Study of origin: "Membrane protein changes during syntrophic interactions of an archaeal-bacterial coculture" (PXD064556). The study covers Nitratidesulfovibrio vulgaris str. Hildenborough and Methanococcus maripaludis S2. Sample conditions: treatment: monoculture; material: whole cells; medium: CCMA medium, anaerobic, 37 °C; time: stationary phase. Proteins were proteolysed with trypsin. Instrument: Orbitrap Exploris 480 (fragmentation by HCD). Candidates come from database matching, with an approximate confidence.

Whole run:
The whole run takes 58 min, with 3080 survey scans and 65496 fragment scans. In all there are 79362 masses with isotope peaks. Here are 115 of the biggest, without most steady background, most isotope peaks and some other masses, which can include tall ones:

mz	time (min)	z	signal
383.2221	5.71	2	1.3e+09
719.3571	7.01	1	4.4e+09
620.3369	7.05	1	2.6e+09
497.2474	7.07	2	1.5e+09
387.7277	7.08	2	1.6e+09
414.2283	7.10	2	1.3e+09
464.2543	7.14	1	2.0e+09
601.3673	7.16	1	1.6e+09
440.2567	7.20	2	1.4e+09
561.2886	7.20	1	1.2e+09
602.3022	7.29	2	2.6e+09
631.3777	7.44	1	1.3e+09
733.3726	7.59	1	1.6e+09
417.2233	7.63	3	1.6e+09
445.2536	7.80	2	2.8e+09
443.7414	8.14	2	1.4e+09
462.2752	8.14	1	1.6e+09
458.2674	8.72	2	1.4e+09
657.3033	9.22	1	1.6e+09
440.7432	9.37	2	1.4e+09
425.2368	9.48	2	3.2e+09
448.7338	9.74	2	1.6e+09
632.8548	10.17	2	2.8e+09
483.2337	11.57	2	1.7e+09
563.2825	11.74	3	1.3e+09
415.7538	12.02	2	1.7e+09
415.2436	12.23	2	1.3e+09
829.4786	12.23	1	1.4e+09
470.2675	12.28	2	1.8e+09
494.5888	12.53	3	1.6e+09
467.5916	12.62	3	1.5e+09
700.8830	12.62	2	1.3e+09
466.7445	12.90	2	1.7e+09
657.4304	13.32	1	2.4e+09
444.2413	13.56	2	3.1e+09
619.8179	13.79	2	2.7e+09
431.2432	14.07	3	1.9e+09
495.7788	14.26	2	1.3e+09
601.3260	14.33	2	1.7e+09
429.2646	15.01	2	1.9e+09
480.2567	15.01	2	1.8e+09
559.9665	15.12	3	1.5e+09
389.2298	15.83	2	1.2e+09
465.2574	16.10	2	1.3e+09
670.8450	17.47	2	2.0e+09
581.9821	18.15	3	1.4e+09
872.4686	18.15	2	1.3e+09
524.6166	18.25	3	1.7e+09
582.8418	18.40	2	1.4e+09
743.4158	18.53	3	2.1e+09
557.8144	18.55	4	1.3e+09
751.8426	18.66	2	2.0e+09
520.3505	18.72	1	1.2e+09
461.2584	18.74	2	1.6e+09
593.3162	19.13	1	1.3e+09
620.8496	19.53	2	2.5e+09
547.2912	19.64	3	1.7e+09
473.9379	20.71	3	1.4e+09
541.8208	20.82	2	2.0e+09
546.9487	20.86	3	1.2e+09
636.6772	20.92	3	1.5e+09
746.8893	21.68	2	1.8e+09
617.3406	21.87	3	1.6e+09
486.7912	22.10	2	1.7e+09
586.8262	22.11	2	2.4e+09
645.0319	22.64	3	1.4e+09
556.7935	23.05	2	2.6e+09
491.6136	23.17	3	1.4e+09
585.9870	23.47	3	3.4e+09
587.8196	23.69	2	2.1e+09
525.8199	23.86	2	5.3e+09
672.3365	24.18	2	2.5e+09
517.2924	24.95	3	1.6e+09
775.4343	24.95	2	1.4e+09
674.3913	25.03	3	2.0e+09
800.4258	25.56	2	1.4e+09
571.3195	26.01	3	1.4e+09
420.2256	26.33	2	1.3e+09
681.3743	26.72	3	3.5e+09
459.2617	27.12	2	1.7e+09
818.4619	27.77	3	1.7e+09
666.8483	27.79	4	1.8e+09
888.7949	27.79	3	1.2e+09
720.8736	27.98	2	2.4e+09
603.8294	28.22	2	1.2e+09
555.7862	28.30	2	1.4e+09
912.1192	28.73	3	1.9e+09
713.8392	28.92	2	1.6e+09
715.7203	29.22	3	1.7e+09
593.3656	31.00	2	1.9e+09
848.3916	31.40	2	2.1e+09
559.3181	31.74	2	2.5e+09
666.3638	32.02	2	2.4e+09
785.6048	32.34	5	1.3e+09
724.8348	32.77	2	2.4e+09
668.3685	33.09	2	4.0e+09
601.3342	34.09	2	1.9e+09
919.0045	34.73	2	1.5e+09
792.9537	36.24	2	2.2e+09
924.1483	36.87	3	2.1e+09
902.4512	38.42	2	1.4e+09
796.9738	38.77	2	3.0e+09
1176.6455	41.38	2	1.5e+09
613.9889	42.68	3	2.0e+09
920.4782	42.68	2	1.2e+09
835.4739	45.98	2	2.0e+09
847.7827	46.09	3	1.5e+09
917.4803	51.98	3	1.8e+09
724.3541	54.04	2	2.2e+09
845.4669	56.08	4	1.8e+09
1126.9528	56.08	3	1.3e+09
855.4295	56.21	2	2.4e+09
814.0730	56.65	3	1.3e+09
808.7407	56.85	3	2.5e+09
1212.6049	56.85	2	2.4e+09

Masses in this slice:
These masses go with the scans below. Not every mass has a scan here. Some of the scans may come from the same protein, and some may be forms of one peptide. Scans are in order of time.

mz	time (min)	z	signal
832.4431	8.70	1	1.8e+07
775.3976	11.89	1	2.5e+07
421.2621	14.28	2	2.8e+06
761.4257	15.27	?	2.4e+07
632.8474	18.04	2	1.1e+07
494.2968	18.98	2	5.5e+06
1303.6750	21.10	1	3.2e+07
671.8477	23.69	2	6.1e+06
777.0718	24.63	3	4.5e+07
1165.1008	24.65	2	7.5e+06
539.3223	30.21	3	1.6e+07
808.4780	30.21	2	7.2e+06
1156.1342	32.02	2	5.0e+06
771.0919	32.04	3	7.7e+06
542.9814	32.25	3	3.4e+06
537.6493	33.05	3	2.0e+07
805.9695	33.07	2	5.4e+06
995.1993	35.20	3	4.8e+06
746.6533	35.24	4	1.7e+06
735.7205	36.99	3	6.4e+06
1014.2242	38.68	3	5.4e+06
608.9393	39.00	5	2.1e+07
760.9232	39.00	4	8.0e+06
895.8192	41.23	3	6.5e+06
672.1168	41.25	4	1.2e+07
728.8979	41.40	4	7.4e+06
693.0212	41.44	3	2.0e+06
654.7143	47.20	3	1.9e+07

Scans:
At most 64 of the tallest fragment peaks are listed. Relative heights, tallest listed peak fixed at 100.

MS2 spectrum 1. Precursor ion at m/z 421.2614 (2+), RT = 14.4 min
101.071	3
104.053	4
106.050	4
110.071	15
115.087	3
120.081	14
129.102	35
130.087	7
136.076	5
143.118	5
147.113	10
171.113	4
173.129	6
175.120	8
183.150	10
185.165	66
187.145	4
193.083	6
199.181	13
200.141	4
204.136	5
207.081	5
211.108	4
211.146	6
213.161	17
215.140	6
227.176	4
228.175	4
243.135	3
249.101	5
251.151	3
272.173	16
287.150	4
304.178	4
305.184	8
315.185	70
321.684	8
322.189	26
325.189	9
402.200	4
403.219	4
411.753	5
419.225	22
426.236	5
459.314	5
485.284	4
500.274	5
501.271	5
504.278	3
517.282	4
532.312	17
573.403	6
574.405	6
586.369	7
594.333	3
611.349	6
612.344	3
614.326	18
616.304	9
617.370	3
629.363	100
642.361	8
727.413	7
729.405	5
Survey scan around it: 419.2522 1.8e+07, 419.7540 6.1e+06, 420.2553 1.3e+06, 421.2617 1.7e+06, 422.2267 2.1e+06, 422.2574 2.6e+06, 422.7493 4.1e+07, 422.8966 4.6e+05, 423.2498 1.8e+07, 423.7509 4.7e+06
Explained peaks:
129.102,y1-H2O
130.087,y1-NH3
147.113,y1
183.150,internal-IP-CO
185.165,a2
204.136,y2
211.146,internal-IP
213.161,b2
305.184,y3
315.185,y6^2
325.189,internal-PLN
402.200,y4-NH3
419.225,y4
426.236,internal-PLNT
532.312,y5
611.349,y6-H2O
612.344,y6-NH3
629.363,y6
Peptide: VIPLNTGK
Certainty: very high, 99%

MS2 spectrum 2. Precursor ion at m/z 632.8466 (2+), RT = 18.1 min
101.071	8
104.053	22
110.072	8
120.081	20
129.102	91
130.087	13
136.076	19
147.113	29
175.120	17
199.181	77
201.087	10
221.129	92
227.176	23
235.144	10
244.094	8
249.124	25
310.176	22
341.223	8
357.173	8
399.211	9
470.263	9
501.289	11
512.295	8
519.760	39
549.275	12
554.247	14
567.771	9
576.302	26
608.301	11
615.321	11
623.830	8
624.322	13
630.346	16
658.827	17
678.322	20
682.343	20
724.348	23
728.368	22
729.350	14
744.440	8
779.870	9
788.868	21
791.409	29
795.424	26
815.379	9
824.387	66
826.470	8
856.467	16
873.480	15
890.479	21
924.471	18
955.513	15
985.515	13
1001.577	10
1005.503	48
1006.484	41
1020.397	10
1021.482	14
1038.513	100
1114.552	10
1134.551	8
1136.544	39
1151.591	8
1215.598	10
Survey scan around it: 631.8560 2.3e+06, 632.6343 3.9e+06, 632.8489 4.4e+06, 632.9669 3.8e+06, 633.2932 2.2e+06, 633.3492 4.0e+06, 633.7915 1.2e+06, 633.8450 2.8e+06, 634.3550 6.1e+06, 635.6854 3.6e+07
Explained peaks:
129.102,y1-H2O
130.087,y1-NH3
136.076,Imm-Y
147.113,y1
199.181,a2
227.176,b2
310.176,y2
341.223,b3
470.263,b4
519.760,y8^2
554.247,y4
576.302,y9^2
682.343,y5
795.424,y6
826.470,b7
924.471,y7
955.513,b8
1021.482,y8-NH3
1038.513,y8
1151.591,y9
Peptide: LINELKDEYK
Certainty: very high, 99%
Further peaks fit a co-eluting peptide: TFAEMTTEEKSEISHR/3 at m/z 632.63, with y1 175.120, b2 249.124, y3 399.211, y4 512.295, y6 728.368, y7 856.467, y8 985.515, y9 1114.552, y10 1215.598

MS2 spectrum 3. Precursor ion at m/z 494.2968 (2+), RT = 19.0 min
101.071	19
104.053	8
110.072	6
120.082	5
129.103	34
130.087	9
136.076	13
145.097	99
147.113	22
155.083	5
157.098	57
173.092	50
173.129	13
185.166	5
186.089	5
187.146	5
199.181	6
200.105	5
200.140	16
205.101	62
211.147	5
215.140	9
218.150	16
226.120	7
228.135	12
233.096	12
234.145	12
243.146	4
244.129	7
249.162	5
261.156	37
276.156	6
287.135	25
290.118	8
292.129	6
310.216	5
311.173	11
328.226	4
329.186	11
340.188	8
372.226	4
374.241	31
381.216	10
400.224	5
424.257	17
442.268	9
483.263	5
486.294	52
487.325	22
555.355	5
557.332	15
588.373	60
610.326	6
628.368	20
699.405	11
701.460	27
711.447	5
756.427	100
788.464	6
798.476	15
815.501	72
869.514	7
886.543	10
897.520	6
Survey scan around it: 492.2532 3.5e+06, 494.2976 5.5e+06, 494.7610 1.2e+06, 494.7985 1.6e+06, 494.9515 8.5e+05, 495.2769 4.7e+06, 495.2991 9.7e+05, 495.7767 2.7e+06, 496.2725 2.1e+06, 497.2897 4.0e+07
Explained peaks:
129.103,y1-H2O
130.087,y1-NH3
145.097,a2
147.113,y1
155.083,b2-H2O
173.092,b2
186.089,internal-AN
187.146,internal-LT-CO
200.140,internal-NL-CO
215.140,internal-LT
228.135,internal-NL
243.146,y2-H2O
244.129,y2-NH3
261.156,y2
287.135,b3
328.226,internal-LTI
372.226,a4
374.241,y3
400.224,b4
442.268,internal-NLTI
487.325,y4
588.373,y5
701.460,y6
798.476,y7-NH3
815.501,y7
869.514,y8-NH3
886.543,y8
Peptide: TANLTIINK
Certainty: very high, 99%

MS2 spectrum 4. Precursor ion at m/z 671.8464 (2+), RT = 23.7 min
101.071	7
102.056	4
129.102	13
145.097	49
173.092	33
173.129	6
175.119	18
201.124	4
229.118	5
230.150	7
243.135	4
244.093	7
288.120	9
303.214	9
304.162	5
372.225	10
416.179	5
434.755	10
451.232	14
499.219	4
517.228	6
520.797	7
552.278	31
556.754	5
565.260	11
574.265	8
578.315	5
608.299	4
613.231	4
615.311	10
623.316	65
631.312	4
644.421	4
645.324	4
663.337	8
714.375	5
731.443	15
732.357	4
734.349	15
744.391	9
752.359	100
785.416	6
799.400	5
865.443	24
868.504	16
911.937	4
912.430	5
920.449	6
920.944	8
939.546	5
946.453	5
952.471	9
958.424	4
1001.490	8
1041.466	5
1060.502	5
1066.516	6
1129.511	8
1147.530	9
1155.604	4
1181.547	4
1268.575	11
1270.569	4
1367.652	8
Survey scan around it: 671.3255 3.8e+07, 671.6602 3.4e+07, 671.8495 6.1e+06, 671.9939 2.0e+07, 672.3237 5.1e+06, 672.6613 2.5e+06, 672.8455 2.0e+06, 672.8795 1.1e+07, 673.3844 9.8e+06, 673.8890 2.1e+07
Explained peaks:
101.071,Imm-Q
102.056,Imm-E
129.102,y1-H2O
201.124,a2
229.118,b2
372.225,y3
615.311,y6
663.337,parent-NH3^2
714.375,y7
1001.490,y10
Peptide: IDISEAVGADPQK
Certainty: high, 90%
Further peaks fit a co-eluting peptide: TADQTKVSDNSLEATFER/3 at m/z 671.33, with b2 173.092, y1 175.119, b3 288.120, y2 304.162, b4 416.179, y3 451.232, b5 517.228, y4 552.278, y5 623.316, b6 645.324, b7 744.391, y6 752.359, y7 865.443, b9 946.453, y8 952.471, y9 1066.516, b11 1147.530, y10 1181.547, y11 1268.575, y12 1367.652

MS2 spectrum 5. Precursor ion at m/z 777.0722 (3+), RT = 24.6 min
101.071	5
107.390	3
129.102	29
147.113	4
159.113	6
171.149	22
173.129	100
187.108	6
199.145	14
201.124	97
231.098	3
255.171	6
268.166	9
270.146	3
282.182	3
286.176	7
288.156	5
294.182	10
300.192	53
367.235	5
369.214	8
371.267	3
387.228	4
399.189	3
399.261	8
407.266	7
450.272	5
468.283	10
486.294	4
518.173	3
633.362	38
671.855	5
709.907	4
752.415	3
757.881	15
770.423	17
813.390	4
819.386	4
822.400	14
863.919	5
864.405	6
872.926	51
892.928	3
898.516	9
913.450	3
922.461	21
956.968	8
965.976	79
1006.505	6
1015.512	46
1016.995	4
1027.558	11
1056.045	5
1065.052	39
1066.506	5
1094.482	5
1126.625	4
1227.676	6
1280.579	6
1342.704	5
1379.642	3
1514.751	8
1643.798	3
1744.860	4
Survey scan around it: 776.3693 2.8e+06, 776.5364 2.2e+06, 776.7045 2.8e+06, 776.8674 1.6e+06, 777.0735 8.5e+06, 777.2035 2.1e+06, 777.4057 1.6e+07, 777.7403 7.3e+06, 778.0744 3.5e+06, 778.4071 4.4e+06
Explained peaks:
129.102,y1-H2O
147.113,y1
159.113,internal-VS-CO
171.149,internal-VV-CO
173.129,a2
187.108,internal-VS
199.145,internal-VV
201.124,b2
231.098,internal-TE
268.166,internal-VVS-H2O
270.146,internal-SVT-H2O
282.182,b3-H2O
286.176,internal-VVS
288.156,internal-SVT
294.182,y2
300.192,b3
371.267,a4
387.228,internal-VSVT
399.261,b4
407.266,y3
468.283,b5-H2O
486.294,b5
633.362,y5
671.855,y11^2
752.415,y6-H2O
757.881,y13^2
770.423,y6
813.390,y14-H2O^2
822.400,y14^2
863.919,y15-H2O^2
864.405,y15-NH3^2
872.926,y15^2
898.516,y7
913.450,y16-H2O^2
922.461,y16^2
956.968,y17-H2O^2
965.976,y17^2
1006.505,y18-H2O^2
1015.512,y18^2
1027.558,y8
1056.045,y19-H2O^2
1065.052,y19^2
1126.625,y9
1227.676,y10
1342.704,y11
1514.751,y13
1643.798,y14
Peptide: TVVVSVTEGDDTVEKHPEIFK
Certainty: very high, 99%

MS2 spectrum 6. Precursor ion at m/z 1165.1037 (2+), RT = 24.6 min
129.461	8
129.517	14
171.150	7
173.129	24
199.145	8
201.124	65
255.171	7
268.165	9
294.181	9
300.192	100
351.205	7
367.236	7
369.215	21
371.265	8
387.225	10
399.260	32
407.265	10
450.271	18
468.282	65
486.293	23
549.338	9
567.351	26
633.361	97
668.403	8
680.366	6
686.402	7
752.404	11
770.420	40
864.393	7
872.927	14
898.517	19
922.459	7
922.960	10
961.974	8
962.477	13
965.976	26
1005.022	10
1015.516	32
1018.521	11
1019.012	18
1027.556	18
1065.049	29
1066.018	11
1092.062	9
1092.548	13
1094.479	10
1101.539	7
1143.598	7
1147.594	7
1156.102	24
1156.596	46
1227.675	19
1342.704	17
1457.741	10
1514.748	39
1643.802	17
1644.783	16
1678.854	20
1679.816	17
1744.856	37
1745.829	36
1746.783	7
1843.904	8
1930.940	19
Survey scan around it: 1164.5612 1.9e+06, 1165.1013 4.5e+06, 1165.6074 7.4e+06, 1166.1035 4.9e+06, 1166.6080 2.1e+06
The same neutral mass as scan 5, in a different charge state and at about the same time. Recurring here: that scan's y11, y13, y14, y15^2, y16^2, y17^2, y18^2 and y19^2.
Explained peaks:
171.150,internal-VV-CO
173.129,a2
199.145,internal-VV
201.124,b2
294.181,y2
300.192,b3
371.265,a4
387.225,internal-VSVT
399.260,b4
407.265,y3
468.282,b5-H2O
486.293,b5
567.351,b6-H2O
633.361,y5
668.403,b7-H2O
686.402,b7
752.404,y6-H2O
770.420,y6
872.927,y15^2
898.517,y7
922.459,y16^2
922.960,y16^2 isotope
961.974,b18^2
962.477,b18^2 isotope
965.976,y17^2
1015.516,y18^2
1018.521,b19^2
1027.556,y8
1065.049,y19^2
1156.102,parent-H2O^2
1156.596,parent-NH3^2
1227.675,y10
1342.704,y11
1457.741,y12
1514.748,y13
1643.802,y14
1679.816,b16-NH3
1744.856,y15
1843.904,y16
1930.940,y17
Peptide: TVVVSVTEGDDTVEKHPEIFK
Certainty: very high, 99%

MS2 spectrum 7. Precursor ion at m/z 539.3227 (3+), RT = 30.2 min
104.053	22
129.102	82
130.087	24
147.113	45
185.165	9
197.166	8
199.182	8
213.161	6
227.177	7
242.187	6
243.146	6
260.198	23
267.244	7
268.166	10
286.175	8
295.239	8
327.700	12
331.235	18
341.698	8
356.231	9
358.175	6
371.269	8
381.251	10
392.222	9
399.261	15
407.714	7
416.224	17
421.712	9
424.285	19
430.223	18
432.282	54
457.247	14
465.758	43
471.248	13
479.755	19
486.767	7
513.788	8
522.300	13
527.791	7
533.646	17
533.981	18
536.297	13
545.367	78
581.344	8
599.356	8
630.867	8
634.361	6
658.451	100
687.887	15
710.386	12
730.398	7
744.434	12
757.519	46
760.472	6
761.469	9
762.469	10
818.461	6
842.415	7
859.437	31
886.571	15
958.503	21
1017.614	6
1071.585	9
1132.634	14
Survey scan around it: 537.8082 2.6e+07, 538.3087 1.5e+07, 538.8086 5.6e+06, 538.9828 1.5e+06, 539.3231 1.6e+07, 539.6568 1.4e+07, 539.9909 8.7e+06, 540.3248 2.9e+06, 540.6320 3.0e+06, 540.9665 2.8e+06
Explained peaks:
104.053,Imm-M
129.102,y1-H2O
130.087,y1-NH3
147.113,y1
185.165,internal-VL-CO
199.182,internal-LL-CO
213.161,internal-VL
227.177,internal-LL
242.187,b2
243.146,internal-NK
260.198,y2
268.166,internal-LTA-H2O
286.175,internal-LTA
331.235,y3
356.231,b3
358.175,internal-NKD
399.261,internal-LLTA
421.712,b7-NH3^2
430.223,b7^2
432.282,y4
471.248,b8-NH3^2
479.755,b8^2
527.791,b9-NH3^2
533.646,parent-NH3^3
533.981,parent-NH3^3 isotope
536.297,b9^2
545.367,y5
581.344,b5-H2O
599.356,b5
630.867,y11^2
634.361,b11-H2O^2
658.451,y6
687.887,y12^2
730.398,b6
744.434,y13^2
757.519,y7
842.415,b7-NH3
859.437,b7
886.571,y8
958.503,b8
1017.614,y9
1071.585,b9
1132.634,y10
Peptide: KINKDMEVLLTAIK
Certainty: very high, 99%

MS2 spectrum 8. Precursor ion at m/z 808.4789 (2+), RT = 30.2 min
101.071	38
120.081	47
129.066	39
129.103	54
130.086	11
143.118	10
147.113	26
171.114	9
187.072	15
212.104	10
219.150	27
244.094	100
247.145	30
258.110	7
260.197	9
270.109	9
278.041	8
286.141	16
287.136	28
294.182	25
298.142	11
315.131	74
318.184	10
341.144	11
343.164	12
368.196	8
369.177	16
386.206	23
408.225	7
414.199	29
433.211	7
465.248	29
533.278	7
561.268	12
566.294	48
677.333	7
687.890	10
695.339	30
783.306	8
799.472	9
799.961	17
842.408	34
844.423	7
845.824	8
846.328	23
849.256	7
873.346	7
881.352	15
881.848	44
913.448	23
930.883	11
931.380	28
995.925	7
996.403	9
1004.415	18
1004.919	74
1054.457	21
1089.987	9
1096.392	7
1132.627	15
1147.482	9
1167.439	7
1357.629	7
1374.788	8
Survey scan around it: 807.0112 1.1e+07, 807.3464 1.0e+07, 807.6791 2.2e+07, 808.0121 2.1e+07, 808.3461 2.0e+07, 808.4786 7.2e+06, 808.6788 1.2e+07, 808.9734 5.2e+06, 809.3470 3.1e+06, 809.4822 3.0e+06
The same neutral mass as scan 7, in a different charge state and at about the same time. The peaks in common include scan 7's y1, y2, y10 and y12^2.
Explained peaks:
129.103,y1-H2O
130.086,y1-NH3
147.113,y1
260.197,y2
687.890,y12^2
799.472,parent-H2O^2
799.961,parent-NH3^2
842.408,b7-NH3
1132.627,y10
1374.788,y12
Peptide: KINKDMEVLLTAIK
Certainty: high, 90%

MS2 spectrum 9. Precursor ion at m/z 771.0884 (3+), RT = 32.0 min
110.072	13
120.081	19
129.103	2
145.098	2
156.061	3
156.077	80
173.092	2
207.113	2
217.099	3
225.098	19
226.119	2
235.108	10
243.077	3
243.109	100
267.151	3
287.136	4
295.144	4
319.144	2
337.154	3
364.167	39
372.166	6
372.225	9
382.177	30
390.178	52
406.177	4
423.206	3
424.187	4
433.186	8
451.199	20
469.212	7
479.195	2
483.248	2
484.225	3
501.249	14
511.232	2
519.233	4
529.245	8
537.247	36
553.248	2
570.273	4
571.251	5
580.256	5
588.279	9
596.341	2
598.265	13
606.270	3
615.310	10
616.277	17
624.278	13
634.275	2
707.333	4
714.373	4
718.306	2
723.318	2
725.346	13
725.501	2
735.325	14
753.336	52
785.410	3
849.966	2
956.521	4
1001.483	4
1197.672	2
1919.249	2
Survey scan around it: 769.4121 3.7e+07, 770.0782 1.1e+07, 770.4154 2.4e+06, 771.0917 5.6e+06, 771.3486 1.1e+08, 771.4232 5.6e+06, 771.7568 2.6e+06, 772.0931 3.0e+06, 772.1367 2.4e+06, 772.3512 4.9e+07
Relative to scan 4, the neutral mass is about 968.57 Da heavier. The peaks in common include that scan's y3, y6, y7 and y10. Shifted by that mass: scan 4's b2 to 1197.672 (b11 here).
Explained peaks:
129.103,y1-H2O
145.098,a2
173.092,b2
287.136,b3
372.225,y3
483.248,b5-H2O
501.249,y10^2
596.341,b6-H2O
615.310,y6
714.373,y7
785.410,y8
956.521,y18^2
1001.483,y10
1197.672,b11
Peptide: TANLTIINKIDISEAVGADPQK
Certainty: high, 90%

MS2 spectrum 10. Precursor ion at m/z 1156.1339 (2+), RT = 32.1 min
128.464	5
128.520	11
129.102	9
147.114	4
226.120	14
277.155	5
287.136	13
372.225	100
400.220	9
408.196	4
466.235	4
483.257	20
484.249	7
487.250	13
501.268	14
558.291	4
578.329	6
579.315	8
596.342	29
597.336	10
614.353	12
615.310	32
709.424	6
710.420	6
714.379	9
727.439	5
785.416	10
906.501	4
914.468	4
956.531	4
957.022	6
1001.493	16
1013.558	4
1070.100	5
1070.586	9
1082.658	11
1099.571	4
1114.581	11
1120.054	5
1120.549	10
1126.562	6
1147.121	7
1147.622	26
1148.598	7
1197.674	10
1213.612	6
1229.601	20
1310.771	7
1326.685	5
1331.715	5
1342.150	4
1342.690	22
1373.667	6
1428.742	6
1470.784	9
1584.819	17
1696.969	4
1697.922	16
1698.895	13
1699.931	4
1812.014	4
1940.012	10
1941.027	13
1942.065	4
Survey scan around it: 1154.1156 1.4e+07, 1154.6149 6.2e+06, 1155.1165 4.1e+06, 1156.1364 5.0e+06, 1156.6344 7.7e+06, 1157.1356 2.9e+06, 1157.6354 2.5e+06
The same neutral mass as scan 9, in a different charge state and at about the same time. Shared peaks include scan 9's b3, b11, y3, y6, y7, y8, y10 and y18^2.
Explained peaks:
129.102,y1-H2O
147.114,y1
226.120,internal-PQ
287.136,b3
372.225,y3
400.220,b4
483.257,b5-H2O
484.249,b5-NH3
487.250,y4
501.268,b5
558.291,y5
596.342,b6-H2O
597.336,b6-NH3
614.353,b6
615.310,y6
709.424,b7-H2O
710.420,b7-NH3
714.379,y7
727.439,b7
785.416,y8
914.468,y9
956.531,y18^2
1001.493,y10
1070.100,y20^2
1082.658,b10
1114.581,y11
1147.121,parent-H2O^2
1147.622,parent-NH3^2
1197.674,b11
1229.601,y12
1310.771,b12
1342.690,y13
1470.784,y14
1584.819,y15
1696.969,b16
1697.922,y16
1940.012,b19
1941.027,b19 isotope
Peptide: TANLTIINKIDISEAVGADPQK
Certainty: very high, 99%

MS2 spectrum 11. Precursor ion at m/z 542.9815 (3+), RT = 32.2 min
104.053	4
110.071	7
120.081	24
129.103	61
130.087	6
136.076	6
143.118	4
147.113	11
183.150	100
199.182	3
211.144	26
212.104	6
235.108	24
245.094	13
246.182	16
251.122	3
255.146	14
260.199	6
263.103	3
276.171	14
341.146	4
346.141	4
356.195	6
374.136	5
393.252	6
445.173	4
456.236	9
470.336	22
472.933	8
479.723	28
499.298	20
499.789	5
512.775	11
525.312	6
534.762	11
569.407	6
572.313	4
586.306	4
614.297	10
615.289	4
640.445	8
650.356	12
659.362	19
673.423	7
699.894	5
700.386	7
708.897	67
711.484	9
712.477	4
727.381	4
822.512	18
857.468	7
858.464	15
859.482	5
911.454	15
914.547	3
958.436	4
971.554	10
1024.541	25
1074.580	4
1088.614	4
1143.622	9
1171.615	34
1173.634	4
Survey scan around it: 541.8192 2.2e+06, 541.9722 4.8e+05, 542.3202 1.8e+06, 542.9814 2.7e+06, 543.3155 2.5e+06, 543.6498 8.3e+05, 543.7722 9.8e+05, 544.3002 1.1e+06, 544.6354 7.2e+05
Explained peaks:
110.071,Imm-H
120.081,Imm-F
129.103,y1-H2O
130.087,y1-NH3
147.113,y1
260.199,y2
614.297,b5
673.423,y6
727.381,b6
Peptide: H[Oxidation]FVDVLNIGKDIIK
Certainty: very low, 35%

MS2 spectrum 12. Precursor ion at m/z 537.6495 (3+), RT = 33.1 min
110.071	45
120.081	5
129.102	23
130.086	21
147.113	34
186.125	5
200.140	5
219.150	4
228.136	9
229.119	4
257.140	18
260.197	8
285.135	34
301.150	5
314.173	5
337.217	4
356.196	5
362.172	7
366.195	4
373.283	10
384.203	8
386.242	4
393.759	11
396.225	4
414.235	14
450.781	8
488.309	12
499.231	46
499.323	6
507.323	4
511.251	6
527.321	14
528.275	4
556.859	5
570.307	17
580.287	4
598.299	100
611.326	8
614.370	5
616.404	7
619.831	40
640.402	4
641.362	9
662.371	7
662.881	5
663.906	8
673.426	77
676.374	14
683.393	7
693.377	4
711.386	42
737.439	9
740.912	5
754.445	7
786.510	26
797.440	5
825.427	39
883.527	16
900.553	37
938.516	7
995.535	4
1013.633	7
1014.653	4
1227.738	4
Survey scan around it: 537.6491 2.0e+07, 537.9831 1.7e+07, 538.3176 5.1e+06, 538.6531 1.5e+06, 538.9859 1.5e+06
Explained peaks:
110.071,Imm-H
120.081,Imm-F
129.102,y1-H2O
130.086,y1-NH3
147.113,y1
186.125,internal-GK
200.140,internal-LN-CO
228.136,internal-LN
229.119,internal-DI
257.140,a2
260.197,y2
285.135,b2
301.150,internal-GKD
314.173,internal-VDV
337.217,y6^2
356.196,b6^2
362.172,internal-FVD
366.195,b3-H2O
373.283,y3
384.203,b3
393.759,y7^2
414.235,internal-IGKD
450.781,y8^2
488.309,y4
499.231,b4
507.323,y9^2
556.859,y10^2
570.307,a5
580.287,b5-H2O
598.299,b5
614.370,y11^2
616.404,y5
619.831,b11^2
663.906,y12^2
673.426,y6
676.374,b12^2
683.393,a6
693.377,b6-H2O
711.386,b6
737.439,y13^2
786.510,y7
825.427,b7
883.527,y8-NH3
900.553,y8
938.516,b8
995.535,b9
1013.633,y9
1227.738,y11
Peptide: HFVDVLNIGKDIIK
Certainty: very high, 99%

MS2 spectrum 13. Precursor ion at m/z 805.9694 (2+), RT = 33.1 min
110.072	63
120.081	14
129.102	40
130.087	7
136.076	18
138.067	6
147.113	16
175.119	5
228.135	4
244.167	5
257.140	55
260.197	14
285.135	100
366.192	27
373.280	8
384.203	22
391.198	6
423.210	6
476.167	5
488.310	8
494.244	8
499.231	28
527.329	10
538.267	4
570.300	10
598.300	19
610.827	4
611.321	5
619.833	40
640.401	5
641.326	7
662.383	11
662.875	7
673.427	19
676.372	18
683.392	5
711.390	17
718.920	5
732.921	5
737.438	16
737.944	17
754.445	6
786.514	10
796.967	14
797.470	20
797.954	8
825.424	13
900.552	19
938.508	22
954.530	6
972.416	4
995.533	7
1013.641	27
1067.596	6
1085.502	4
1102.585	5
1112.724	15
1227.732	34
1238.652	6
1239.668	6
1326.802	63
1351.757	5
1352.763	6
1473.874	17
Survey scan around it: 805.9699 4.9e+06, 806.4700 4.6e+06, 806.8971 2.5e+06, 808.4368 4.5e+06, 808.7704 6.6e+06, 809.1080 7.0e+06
Same neutral mass as scan 12, in a different charge state and at about the same time. The peaks in common include that scan's y3, y4, y6, y7, y8, y9, y11 and y13^2.
Explained peaks:
110.072,Imm-H
120.081,Imm-F
129.102,y1-H2O
130.087,y1-NH3
147.113,y1
228.135,internal-LN
257.140,a2
260.197,y2
285.135,b2
366.192,b3-H2O
373.280,y3
384.203,b3
488.310,y4
499.231,b4
598.300,b5
610.827,b11-H2O^2
611.321,b11-NH3^2
619.833,b11^2
673.427,y6
676.372,b12^2
683.392,a6
711.390,b6
732.921,b13^2
737.438,y13^2
737.944,y13^2 isotope
786.514,y7
796.967,parent-H2O^2
797.470,parent-H2O^2 isotope
825.424,b7
900.552,y8
938.508,b8
995.533,b9
1013.641,y9
1227.732,y11
1238.652,b11
1326.802,y12
1351.757,b12
1352.763,b12 isotope
1473.874,y13
Peptide: HFVDVLNIGKDIIK
Certainty: very high, 99%

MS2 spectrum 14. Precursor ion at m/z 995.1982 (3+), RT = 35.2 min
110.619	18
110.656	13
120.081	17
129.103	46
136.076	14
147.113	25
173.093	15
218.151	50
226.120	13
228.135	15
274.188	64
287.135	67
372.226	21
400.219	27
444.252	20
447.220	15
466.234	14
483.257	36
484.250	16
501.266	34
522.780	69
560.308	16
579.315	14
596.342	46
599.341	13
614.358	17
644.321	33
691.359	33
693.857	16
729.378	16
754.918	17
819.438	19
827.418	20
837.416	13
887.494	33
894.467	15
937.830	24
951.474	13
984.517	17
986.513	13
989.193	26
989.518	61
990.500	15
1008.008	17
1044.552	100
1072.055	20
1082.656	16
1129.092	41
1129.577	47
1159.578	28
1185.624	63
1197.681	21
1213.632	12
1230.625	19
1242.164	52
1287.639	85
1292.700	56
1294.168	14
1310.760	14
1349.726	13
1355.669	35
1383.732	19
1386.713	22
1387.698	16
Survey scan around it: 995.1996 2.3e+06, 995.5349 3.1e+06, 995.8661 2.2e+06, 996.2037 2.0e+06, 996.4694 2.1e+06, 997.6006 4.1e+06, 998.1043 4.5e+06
Compared with scan 10, this peptide measures about 672.32 Da heavier. Shared peaks include scan 10's b3, b4, b5, b6, b10, b11, b12 and y1. Moved by the same mass: scan 10's y3 to 1044.552 (y9 here), y4 to 1159.578 (y10 here), y5 to 1230.625 (y11 here), y6 to 1287.639 (y12 here), y7 to 1386.713 (y13 here).
Explained peaks:
129.103,y1-H2O
147.113,y1
173.093,b2
218.151,y2
226.120,internal-PQ
228.135,internal-NL
287.135,b3
372.226,a4
400.219,b4
447.220,y4
483.257,b5-H2O
501.266,b5
522.780,y9^2
560.308,y5
596.342,b6-H2O
599.341,b11^2
614.358,b6
644.321,y12^2
693.857,y13^2
729.378,y14^2
754.918,b14-H2O^2
819.438,y7
837.416,y16^2
951.474,y18^2
989.193,parent-H2O^3
989.518,parent-NH3^3
1008.008,y19^2
1044.552,y9
1072.055,y20^2
1082.656,b10
1129.092,y21^2
1159.578,y10
1185.624,y22^2
1197.681,b11
1230.625,y11
1242.164,y23^2
1287.639,y12
1292.700,y24^2
1310.760,b12
1383.732,b26^2
1386.713,y13
Peptide: TANLTIINKIDISEAVGADPQKMLNDAK
Certainty: very high, 99%

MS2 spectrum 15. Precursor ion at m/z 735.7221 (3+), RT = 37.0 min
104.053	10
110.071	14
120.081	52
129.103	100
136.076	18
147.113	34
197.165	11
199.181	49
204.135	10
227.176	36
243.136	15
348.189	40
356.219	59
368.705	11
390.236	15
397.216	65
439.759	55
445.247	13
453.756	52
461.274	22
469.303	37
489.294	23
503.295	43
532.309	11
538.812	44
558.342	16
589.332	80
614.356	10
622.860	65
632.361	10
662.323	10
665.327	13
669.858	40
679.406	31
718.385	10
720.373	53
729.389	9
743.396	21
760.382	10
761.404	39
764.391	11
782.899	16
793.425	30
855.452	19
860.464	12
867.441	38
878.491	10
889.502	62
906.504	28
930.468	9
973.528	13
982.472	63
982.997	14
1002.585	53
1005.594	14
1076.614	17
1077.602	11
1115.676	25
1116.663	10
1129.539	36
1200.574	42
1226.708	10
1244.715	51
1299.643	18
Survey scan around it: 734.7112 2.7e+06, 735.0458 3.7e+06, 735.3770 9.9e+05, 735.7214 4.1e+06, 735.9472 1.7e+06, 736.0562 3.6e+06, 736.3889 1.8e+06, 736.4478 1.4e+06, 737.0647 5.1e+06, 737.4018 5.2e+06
Explained peaks:
104.053,Imm-M
110.071,Imm-H
120.081,Imm-F
129.103,y1-H2O
147.113,y1
204.135,y2
243.136,internal-LE
348.189,y4
368.705,b6^2
397.216,b7^2
445.247,b8-NH3^2
453.756,b8^2
461.274,y5
503.295,b9^2
532.309,y6
538.812,b10^2
589.332,y7
669.858,b12^2
718.385,b6-H2O
720.373,y8
743.396,b13^2
793.425,b7
867.441,y9
906.504,b8
982.472,y10
1076.614,b10
1129.539,y11
1200.574,y12
1299.643,y13
Peptide: KILEDHGIVAFDFMGAIGSGK
Certainty: very high, 99%
Further peaks fit a co-eluting peptide: IIEIIKEIESGVK/2 at m/z 735.94, with b2 227.176, b3 356.219, y4 390.236, b4 469.303, y6 632.361, y7 761.404, y8 889.502, y9 1002.585, y10 1115.676, y11 1244.715

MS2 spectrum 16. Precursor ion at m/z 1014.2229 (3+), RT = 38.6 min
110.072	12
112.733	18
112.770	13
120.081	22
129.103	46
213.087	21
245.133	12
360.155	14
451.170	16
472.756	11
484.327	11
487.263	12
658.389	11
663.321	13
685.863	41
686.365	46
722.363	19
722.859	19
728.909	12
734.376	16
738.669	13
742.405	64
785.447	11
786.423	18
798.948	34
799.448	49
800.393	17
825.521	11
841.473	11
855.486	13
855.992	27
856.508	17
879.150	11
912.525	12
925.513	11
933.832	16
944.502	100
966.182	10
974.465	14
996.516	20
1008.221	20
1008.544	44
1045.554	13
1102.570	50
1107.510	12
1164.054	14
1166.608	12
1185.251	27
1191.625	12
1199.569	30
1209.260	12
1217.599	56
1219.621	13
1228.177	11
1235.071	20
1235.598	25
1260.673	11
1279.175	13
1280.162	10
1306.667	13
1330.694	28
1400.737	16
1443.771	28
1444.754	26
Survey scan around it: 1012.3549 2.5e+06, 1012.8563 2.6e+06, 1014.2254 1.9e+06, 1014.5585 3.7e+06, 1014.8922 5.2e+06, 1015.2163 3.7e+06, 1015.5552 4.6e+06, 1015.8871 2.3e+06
Explained peaks:
472.756,y9^2
663.321,y6
685.863,b13^2
686.365,b13^2 isotope
742.405,b14^2
798.948,b15^2
799.448,b15^2 isotope
825.521,b8
855.486,b16^2
855.992,b16^2 isotope
944.502,y9
1008.221,parent-NH3^3
1045.554,y10
1102.570,y11
1217.599,y12
1330.694,y13
1443.771,y14
Peptide: KAVVEKAVTEEGEIILLDGTPLAMVNSGR picked at isotope +1
Certainty: high, 90%

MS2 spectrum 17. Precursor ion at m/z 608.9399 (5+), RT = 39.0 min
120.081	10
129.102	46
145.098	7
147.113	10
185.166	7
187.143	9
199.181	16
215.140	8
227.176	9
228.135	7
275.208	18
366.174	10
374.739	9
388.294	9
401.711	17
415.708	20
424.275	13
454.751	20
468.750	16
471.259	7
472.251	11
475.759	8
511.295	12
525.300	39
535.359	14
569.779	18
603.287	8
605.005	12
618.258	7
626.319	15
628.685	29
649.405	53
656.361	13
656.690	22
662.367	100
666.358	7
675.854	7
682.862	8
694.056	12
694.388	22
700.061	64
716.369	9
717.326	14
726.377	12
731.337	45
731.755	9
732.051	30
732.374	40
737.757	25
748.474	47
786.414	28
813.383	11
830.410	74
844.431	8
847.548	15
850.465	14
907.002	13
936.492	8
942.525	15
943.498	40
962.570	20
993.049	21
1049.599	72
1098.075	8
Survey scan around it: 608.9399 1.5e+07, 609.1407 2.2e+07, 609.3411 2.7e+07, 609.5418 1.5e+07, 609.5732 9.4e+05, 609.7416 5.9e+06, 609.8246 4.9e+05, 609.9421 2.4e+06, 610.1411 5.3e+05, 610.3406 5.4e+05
Explained peaks:
120.081,Imm-F
129.102,y1-H2O
147.113,y1
187.143,internal-LT-CO
199.181,internal-LL-CO
215.140,internal-LT
227.176,internal-LL
228.135,b2
275.208,y2
366.174,b6^2
374.739,y6^2
388.294,y3
415.708,b7^2
424.275,y7^2
471.259,b4
472.251,b8^2
525.300,y9^2
535.359,y4
605.005,y16^3
628.685,y17^3
649.405,y5
662.367,y18^3
700.061,y19^3
731.337,b6
732.051,b20^3
737.757,y20^3
748.474,y6
786.414,y14^2
813.383,b7-NH3
830.410,b7
847.548,y7
850.465,y15^2
907.002,y16^2
942.525,y17^2
943.498,b8
962.570,y8
993.049,y18^2
1049.599,y9
Peptide: INKDMEVLLTAIKHDNGVSDVVNFIKK
Certainty: very high, 99%

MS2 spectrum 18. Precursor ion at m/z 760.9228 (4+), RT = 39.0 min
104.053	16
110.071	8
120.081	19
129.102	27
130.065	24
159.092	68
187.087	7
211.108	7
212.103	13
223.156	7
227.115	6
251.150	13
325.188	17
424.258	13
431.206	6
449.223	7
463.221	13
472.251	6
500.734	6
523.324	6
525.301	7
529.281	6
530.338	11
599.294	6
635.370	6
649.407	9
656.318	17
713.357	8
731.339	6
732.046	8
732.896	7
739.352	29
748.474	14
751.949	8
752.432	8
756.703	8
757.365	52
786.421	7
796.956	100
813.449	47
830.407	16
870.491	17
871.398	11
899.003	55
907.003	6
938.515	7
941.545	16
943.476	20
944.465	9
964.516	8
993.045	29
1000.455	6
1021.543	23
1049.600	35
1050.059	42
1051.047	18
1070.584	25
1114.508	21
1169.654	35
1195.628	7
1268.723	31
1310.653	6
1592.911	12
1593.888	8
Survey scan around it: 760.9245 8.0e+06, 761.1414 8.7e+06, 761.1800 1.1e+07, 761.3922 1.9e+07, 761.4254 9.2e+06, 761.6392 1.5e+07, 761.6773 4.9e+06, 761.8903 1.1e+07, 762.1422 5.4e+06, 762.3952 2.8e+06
The same neutral mass as scan 17, at another charge and at about the same time. Shared peaks include that scan's b20^3, y5, y6, y9, y9^2, y14^2, y16^2 and y18^2.
Explained peaks:
104.053,Imm-M
110.071,Imm-H
120.081,Imm-F
129.102,y1-H2O
211.108,b2-NH3
472.251,b8^2
525.301,y9^2
649.407,y5
731.339,b6
732.046,b20^3
748.474,y6
786.421,y14^2
830.407,b7
907.003,y16^2
938.515,y25^3
993.045,y18^2
1049.600,y9
Peptide: INKDMEVLLTAIKHDNGVSDVVNFIKK
Certainty: high, 90%

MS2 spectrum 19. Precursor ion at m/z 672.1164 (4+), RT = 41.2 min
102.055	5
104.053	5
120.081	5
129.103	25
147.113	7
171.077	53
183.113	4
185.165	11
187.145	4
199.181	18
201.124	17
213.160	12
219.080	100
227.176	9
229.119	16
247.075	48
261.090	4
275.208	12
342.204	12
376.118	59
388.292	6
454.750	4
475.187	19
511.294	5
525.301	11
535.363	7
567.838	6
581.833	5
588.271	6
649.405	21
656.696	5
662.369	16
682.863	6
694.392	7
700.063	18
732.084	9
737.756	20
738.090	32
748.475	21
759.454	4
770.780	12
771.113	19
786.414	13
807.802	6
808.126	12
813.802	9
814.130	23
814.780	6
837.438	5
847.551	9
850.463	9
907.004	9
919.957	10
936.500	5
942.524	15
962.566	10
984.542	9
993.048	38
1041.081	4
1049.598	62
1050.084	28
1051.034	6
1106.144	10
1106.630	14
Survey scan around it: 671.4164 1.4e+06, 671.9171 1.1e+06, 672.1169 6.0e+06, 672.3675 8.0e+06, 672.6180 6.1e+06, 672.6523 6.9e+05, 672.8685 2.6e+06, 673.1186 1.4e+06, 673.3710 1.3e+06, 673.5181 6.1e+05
Compared with scan 18, this peptide measures about 355.23 Da lighter. The peaks in common include scan 18's y5, y6, y9, y9^2, y14^2, y16^2 and y18^2. Shifted by that mass: that scan's b6 to 376.118 (b3 here), b7 to 475.187 (b4 here).
Explained peaks:
102.055,Imm-E
104.053,Imm-M
120.081,Imm-F
129.103,y1-H2O
147.113,y1
185.165,internal-VL-CO
199.181,internal-LL-CO
201.124,internal-EV-CO
213.160,internal-VL
219.080,a2
227.176,internal-LL
229.119,internal-EV
247.075,b2
261.090,internal-ME
275.208,y2
342.204,internal-EVL
376.118,b3
388.292,y3
475.187,b4
525.301,y9^2
535.363,y4
588.271,b5
649.405,y5
662.369,y18^3
700.063,y19^3
737.756,y20^3
738.090,y20^3 isotope
748.475,y6
770.780,y21^3
771.113,y21^3 isotope
786.414,y14^2
850.463,y15^2
907.004,y16^2
919.957,b17^2
942.524,y17^2
962.566,y8
984.542,y18-NH3^2
993.048,y18^2
1041.081,y19-NH3^2
1049.598,y9
Peptide: DMEVLLTAIKHDNGVSDVVNFIKK
Certainty: very high, 99%

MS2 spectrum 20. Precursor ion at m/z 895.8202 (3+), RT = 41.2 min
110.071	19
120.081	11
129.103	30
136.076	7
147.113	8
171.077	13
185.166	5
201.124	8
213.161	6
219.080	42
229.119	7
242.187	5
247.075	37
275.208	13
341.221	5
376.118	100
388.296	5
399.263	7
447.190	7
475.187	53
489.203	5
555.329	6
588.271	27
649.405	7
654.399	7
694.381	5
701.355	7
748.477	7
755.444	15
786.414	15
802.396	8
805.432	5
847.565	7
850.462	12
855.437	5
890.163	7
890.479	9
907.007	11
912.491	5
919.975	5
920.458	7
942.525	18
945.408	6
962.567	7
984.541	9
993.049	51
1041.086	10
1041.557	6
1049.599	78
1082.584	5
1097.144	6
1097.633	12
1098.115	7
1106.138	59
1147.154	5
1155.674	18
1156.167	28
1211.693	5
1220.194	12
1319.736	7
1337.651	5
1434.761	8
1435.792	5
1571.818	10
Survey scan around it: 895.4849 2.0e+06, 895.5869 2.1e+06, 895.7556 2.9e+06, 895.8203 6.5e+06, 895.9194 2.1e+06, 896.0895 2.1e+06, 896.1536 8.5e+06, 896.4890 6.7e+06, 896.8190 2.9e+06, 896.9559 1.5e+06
The same neutral mass as scan 19, at another charge and at about the same time. The peaks in common include scan 19's y6, y8, y9, y14^2, y15^2, y16^2, y17^2 and y18^2.
Explained peaks:
110.071,Imm-H
120.081,Imm-F
129.103,y1-H2O
147.113,y1
185.166,internal-VL-CO
201.124,internal-EV-CO
213.161,internal-VL
219.080,a2
229.119,internal-EV
242.187,internal-IK
247.075,b2
275.208,y2
376.118,b3
388.296,y3
399.263,internal-LLTA
447.190,a4
475.187,b4
588.271,b5
649.405,y5
701.355,b6
748.477,y6
786.414,y14^2
802.396,b7
850.462,y15^2
855.437,b8-H2O
907.007,y16^2
942.525,y17^2
962.567,y8
984.541,y18-NH3^2
993.049,y18^2
1041.086,y19-NH3^2
1049.599,y9
1097.633,y20-NH3^2
1106.138,y20^2
1147.154,y21-NH3^2
1155.674,y21^2
1156.167,y21^2 isotope
1220.194,y22^2
1319.736,y12
1434.761,y13
1571.818,y14
Peptide: DMEVLLTAIKHDNGVSDVVNFIKK
Certainty: very high, 99%

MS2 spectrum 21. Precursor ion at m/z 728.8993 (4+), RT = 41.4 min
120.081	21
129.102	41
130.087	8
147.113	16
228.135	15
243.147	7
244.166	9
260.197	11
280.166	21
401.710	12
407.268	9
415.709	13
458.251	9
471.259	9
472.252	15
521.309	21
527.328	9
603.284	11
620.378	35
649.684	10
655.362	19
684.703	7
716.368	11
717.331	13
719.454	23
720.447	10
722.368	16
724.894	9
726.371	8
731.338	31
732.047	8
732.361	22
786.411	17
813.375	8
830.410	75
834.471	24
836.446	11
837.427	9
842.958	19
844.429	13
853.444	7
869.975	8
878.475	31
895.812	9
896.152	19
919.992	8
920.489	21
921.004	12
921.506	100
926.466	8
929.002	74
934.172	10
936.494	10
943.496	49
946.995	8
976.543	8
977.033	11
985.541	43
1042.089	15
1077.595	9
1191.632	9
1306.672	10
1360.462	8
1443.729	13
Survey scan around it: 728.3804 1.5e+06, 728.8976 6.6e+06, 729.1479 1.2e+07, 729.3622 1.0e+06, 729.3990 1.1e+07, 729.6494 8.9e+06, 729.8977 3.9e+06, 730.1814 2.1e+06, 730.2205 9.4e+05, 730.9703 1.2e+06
Compared with scan 18, the neutral mass is about 128.09 Da lighter. The peaks in common include scan 18's b6, b7, b8^2 and b20^3. Shifted by that mass, divided by the ion's charge: scan 18's y5 to 521.309 (y4 here), y6 to 620.378 (y5 here), y9 to 921.506 (y8 here), y14^2 to 722.368 (y13^2 here), y16^2 to 842.958 (y15^2 here).
Explained peaks:
120.081,Imm-F
129.102,y1-H2O
130.087,y1-NH3
147.113,y1
228.135,b2
243.147,internal-NK
260.197,y2
407.268,y3
415.709,b7^2
471.259,b4
472.252,b8^2
521.309,y4
620.378,y5
719.454,y6
722.368,y13^2
731.338,b6
732.047,b20^3
786.411,y14^2
813.375,b7-NH3
830.410,b7
834.471,y7
842.958,y15^2
869.975,y16-NH3^2
878.475,y16^2
895.812,y24^3
896.152,y24^3 isotope
919.992,y17-H2O^2
920.489,y17-NH3^2
921.506,y8
926.466,b8-NH3
929.002,y17^2
943.496,b8
946.995,b17^2
976.543,y18-H2O^2
977.033,y18-NH3^2
985.541,y18^2
1042.089,y19^2
1077.595,y10
1191.632,y11
1306.672,y12
1443.729,y13
Peptide: INKDMEVLLTAIKHDNGVSDVVNFIK
Certainty: very high, 99%

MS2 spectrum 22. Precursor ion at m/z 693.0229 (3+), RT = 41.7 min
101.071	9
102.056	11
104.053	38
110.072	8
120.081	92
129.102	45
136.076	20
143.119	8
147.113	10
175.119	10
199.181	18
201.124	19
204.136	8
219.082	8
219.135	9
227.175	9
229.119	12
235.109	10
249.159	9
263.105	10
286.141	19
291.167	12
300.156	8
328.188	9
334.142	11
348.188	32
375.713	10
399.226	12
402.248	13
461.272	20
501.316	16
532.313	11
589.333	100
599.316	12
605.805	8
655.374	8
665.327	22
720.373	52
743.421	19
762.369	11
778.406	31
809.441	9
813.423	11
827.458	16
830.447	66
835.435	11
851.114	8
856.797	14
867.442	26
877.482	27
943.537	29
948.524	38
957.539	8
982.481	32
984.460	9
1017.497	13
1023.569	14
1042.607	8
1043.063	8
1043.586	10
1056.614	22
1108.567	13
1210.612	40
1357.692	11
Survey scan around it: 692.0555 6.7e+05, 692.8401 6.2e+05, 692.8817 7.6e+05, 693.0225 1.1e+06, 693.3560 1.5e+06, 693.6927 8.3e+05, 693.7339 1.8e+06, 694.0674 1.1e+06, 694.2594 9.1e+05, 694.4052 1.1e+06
Compared with scan 15, the neutral mass is about 128.10 Da lighter. The peaks in common include that scan's y2, y4, y5, y6, y7, y8, y9 and y10. Moved by the same mass, divided by the ion's charge: that scan's b7 to 665.327 (b6 here), b8 to 778.406 (b7 here), b10 to 948.524 (b9 here), b12^2 to 605.805 (b11^2 here).
Explained peaks:
102.056,Imm-E
104.053,Imm-M
110.072,Imm-H
120.081,Imm-F
129.102,y1-H2O
147.113,y1
199.181,a2
204.136,y2
227.175,b2
235.109,internal-FD-CO
263.105,internal-FD
291.167,y3
334.142,internal-AFD
348.188,y4
461.272,y5
532.313,y6
589.333,y7
605.805,b11^2
665.327,b6
720.373,y8
778.406,b7
867.442,y9
877.482,b8
948.524,b9
982.481,y10
1210.612,b11
1357.692,b12
Peptide: ILEDHGIVAFDFMGAIGSGK
Certainty: very high, 99%
Further peaks fit a co-eluting peptide: VGEILSLDPVLISNQVVQR/3 at m/z 693.74, with y1 175.119, b3 286.141, b4 399.226, y3 402.248, y4 501.316, y6 743.421, b8 827.458, y7 830.447, y8 943.537, b10 1023.569, y9 1056.614

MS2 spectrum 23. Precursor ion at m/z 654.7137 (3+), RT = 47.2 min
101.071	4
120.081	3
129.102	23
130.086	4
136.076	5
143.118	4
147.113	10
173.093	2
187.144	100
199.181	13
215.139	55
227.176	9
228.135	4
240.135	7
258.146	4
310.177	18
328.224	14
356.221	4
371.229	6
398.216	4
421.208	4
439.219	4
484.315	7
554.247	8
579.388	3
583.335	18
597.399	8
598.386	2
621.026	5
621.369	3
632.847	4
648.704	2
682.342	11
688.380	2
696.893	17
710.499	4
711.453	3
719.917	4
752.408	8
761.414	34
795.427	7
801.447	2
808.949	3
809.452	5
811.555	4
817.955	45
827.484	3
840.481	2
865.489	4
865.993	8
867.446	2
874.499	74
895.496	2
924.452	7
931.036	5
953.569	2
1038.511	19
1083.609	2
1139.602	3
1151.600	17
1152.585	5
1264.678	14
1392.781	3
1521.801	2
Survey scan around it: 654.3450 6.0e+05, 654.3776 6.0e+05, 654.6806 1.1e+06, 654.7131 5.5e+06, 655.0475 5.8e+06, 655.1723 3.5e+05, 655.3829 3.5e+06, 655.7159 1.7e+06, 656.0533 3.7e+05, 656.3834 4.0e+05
Compared with scan 2, this peptide measures about 697.44 Da heavier. Shared peaks include scan 2's y1, y2, y4, y5, y6, y8 and y9.
Explained peaks:
129.102,y1-H2O
130.086,y1-NH3
136.076,Imm-Y
147.113,y1
187.144,a2
199.181,internal-LL-CO
215.139,b2
227.176,internal-LL
228.135,internal-IN
240.135,internal-EK-H2O
258.146,internal-EK
310.177,y2
328.224,b3
356.221,internal-LIE
371.229,internal-IEK
398.216,y6^2
421.208,y3-H2O
439.219,y3
484.315,internal-LIEK
554.247,y4
583.335,y14^3
621.026,y15^3
632.847,y10^2
648.704,parent-H2O^3
682.342,y5
688.380,y11-NH3^2
696.893,y11^2
752.408,y12-H2O^2
761.414,y12^2
795.427,y6
808.949,y13-H2O^2
809.452,y13-H2O^2 isotope
817.955,y13^2
865.489,y14-H2O^2
865.993,y14-H2O^2 isotope
874.499,y14^2
931.036,y15^2
1038.511,y8
1151.600,y9
1264.678,y10
1392.781,y11
Peptide: TLLIEKLINELKDEYK
Certainty: very high, 99%

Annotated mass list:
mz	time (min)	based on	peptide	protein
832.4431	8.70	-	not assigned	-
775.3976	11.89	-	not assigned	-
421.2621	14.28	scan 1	VIPLNTGK	ATP/GTP-binding site motif A (P-loop):HypB/UreG, nucleotide-binding:Hydrogenase accessory protein HypB (Q6LX33)
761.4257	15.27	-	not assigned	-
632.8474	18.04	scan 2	LINELKDEYK	ATP/GTP-binding site motif A (P-loop):HypB/UreG, nucleotide-binding:Hydrogenase accessory protein HypB (Q6LX33)
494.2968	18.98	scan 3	TANLTIINK	ATP/GTP-binding site motif A (P-loop):HypB/UreG, nucleotide-binding:Hydrogenase accessory protein HypB (Q6LX33)
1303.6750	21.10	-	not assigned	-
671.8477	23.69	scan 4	IDISEAVGADPQK	ATP/GTP-binding site motif A (P-loop):HypB/UreG, nucleotide-binding:Hydrogenase accessory protein HypB (Q6LX33)
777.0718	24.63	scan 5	TVVVSVTEGDDTVEKHPEIFK	ATP/GTP-binding site motif A (P-loop):HypB/UreG, nucleotide-binding:Hydrogenase accessory protein HypB (Q6LX33)
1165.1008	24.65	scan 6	TVVVSVTEGDDTVEKHPEIFK	ATP/GTP-binding site motif A (P-loop):HypB/UreG, nucleotide-binding:Hydrogenase accessory protein HypB (Q6LX33)
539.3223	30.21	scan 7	KINKDMEVLLTAIK	ATP/GTP-binding site motif A (P-loop):HypB/UreG, nucleotide-binding:Hydrogenase accessory protein HypB (Q6LX33)
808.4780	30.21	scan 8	KINKDMEVLLTAIK	ATP/GTP-binding site motif A (P-loop):HypB/UreG, nucleotide-binding:Hydrogenase accessory protein HypB (Q6LX33)
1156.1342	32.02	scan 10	TANLTIINKIDISEAVGADPQK	ATP/GTP-binding site motif A (P-loop):HypB/UreG, nucleotide-binding:Hydrogenase accessory protein HypB (Q6LX33)
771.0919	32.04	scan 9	TANLTIINKIDISEAVGADPQK	ATP/GTP-binding site motif A (P-loop):HypB/UreG, nucleotide-binding:Hydrogenase accessory protein HypB (Q6LX33)
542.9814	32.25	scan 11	H[Oxidation]FVDVLNIGKDIIK (only a guess)	ATP/GTP-binding site motif A (P-loop):HypB/UreG, nucleotide-binding:Hydrogenase accessory protein HypB (Q6LX33), if the peptide is right
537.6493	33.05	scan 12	HFVDVLNIGKDIIK	ATP/GTP-binding site motif A (P-loop):HypB/UreG, nucleotide-binding:Hydrogenase accessory protein HypB (Q6LX33)
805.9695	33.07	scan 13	HFVDVLNIGKDIIK	ATP/GTP-binding site motif A (P-loop):HypB/UreG, nucleotide-binding:Hydrogenase accessory protein HypB (Q6LX33)
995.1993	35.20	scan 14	TANLTIINKIDISEAVGADPQKMLNDAK	ATP/GTP-binding site motif A (P-loop):HypB/UreG, nucleotide-binding:Hydrogenase accessory protein HypB (Q6LX33)
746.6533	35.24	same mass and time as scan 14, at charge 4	TANLTIINKIDISEAVGADPQKMLNDAK	ATP/GTP-binding site motif A (P-loop):HypB/UreG, nucleotide-binding:Hydrogenase accessory protein HypB (Q6LX33)
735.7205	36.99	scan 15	KILEDHGIVAFDFMGAIGSGK	ATP/GTP-binding site motif A (P-loop):HypB/UreG, nucleotide-binding:Hydrogenase accessory protein HypB (Q6LX33)
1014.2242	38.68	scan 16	KAVVEKAVTEEGEIILLDGTPLAMVNSGR picked at isotope +1	-
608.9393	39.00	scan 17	INKDMEVLLTAIKHDNGVSDVVNFIKK	ATP/GTP-binding site motif A (P-loop):HypB/UreG, nucleotide-binding:Hydrogenase accessory protein HypB (Q6LX33)
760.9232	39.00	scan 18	INKDMEVLLTAIKHDNGVSDVVNFIKK	ATP/GTP-binding site motif A (P-loop):HypB/UreG, nucleotide-binding:Hydrogenase accessory protein HypB (Q6LX33)
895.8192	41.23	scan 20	DMEVLLTAIKHDNGVSDVVNFIKK	ATP/GTP-binding site motif A (P-loop):HypB/UreG, nucleotide-binding:Hydrogenase accessory protein HypB (Q6LX33)
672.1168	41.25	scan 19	DMEVLLTAIKHDNGVSDVVNFIKK	ATP/GTP-binding site motif A (P-loop):HypB/UreG, nucleotide-binding:Hydrogenase accessory protein HypB (Q6LX33)
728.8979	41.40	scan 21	INKDMEVLLTAIKHDNGVSDVVNFIK	ATP/GTP-binding site motif A (P-loop):HypB/UreG, nucleotide-binding:Hydrogenase accessory protein HypB (Q6LX33)
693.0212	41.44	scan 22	ILEDHGIVAFDFMGAIGSGK	ATP/GTP-binding site motif A (P-loop):HypB/UreG, nucleotide-binding:Hydrogenase accessory protein HypB (Q6LX33)
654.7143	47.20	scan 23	TLLIEKLINELKDEYK	ATP/GTP-binding site motif A (P-loop):HypB/UreG, nucleotide-binding:Hydrogenase accessory protein HypB (Q6LX33)

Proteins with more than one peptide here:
- Scans 1, 2, 3, 4, 5, 6, 7, 8, 9, 10, 12, 13, 14, 15, 17, 18, 19, 20, 21, 22 and 23: 15 peptides of ATP/GTP-binding site motif A (P-loop):HypB/UreG, nucleotide-binding:Hydrogenase accessory protein HypB (MMP1520, Q6LX33). These scans cover residues 2-15, 26-62, 86-93 and 139-215 of its 224 residues. Scan 11 may belong here too.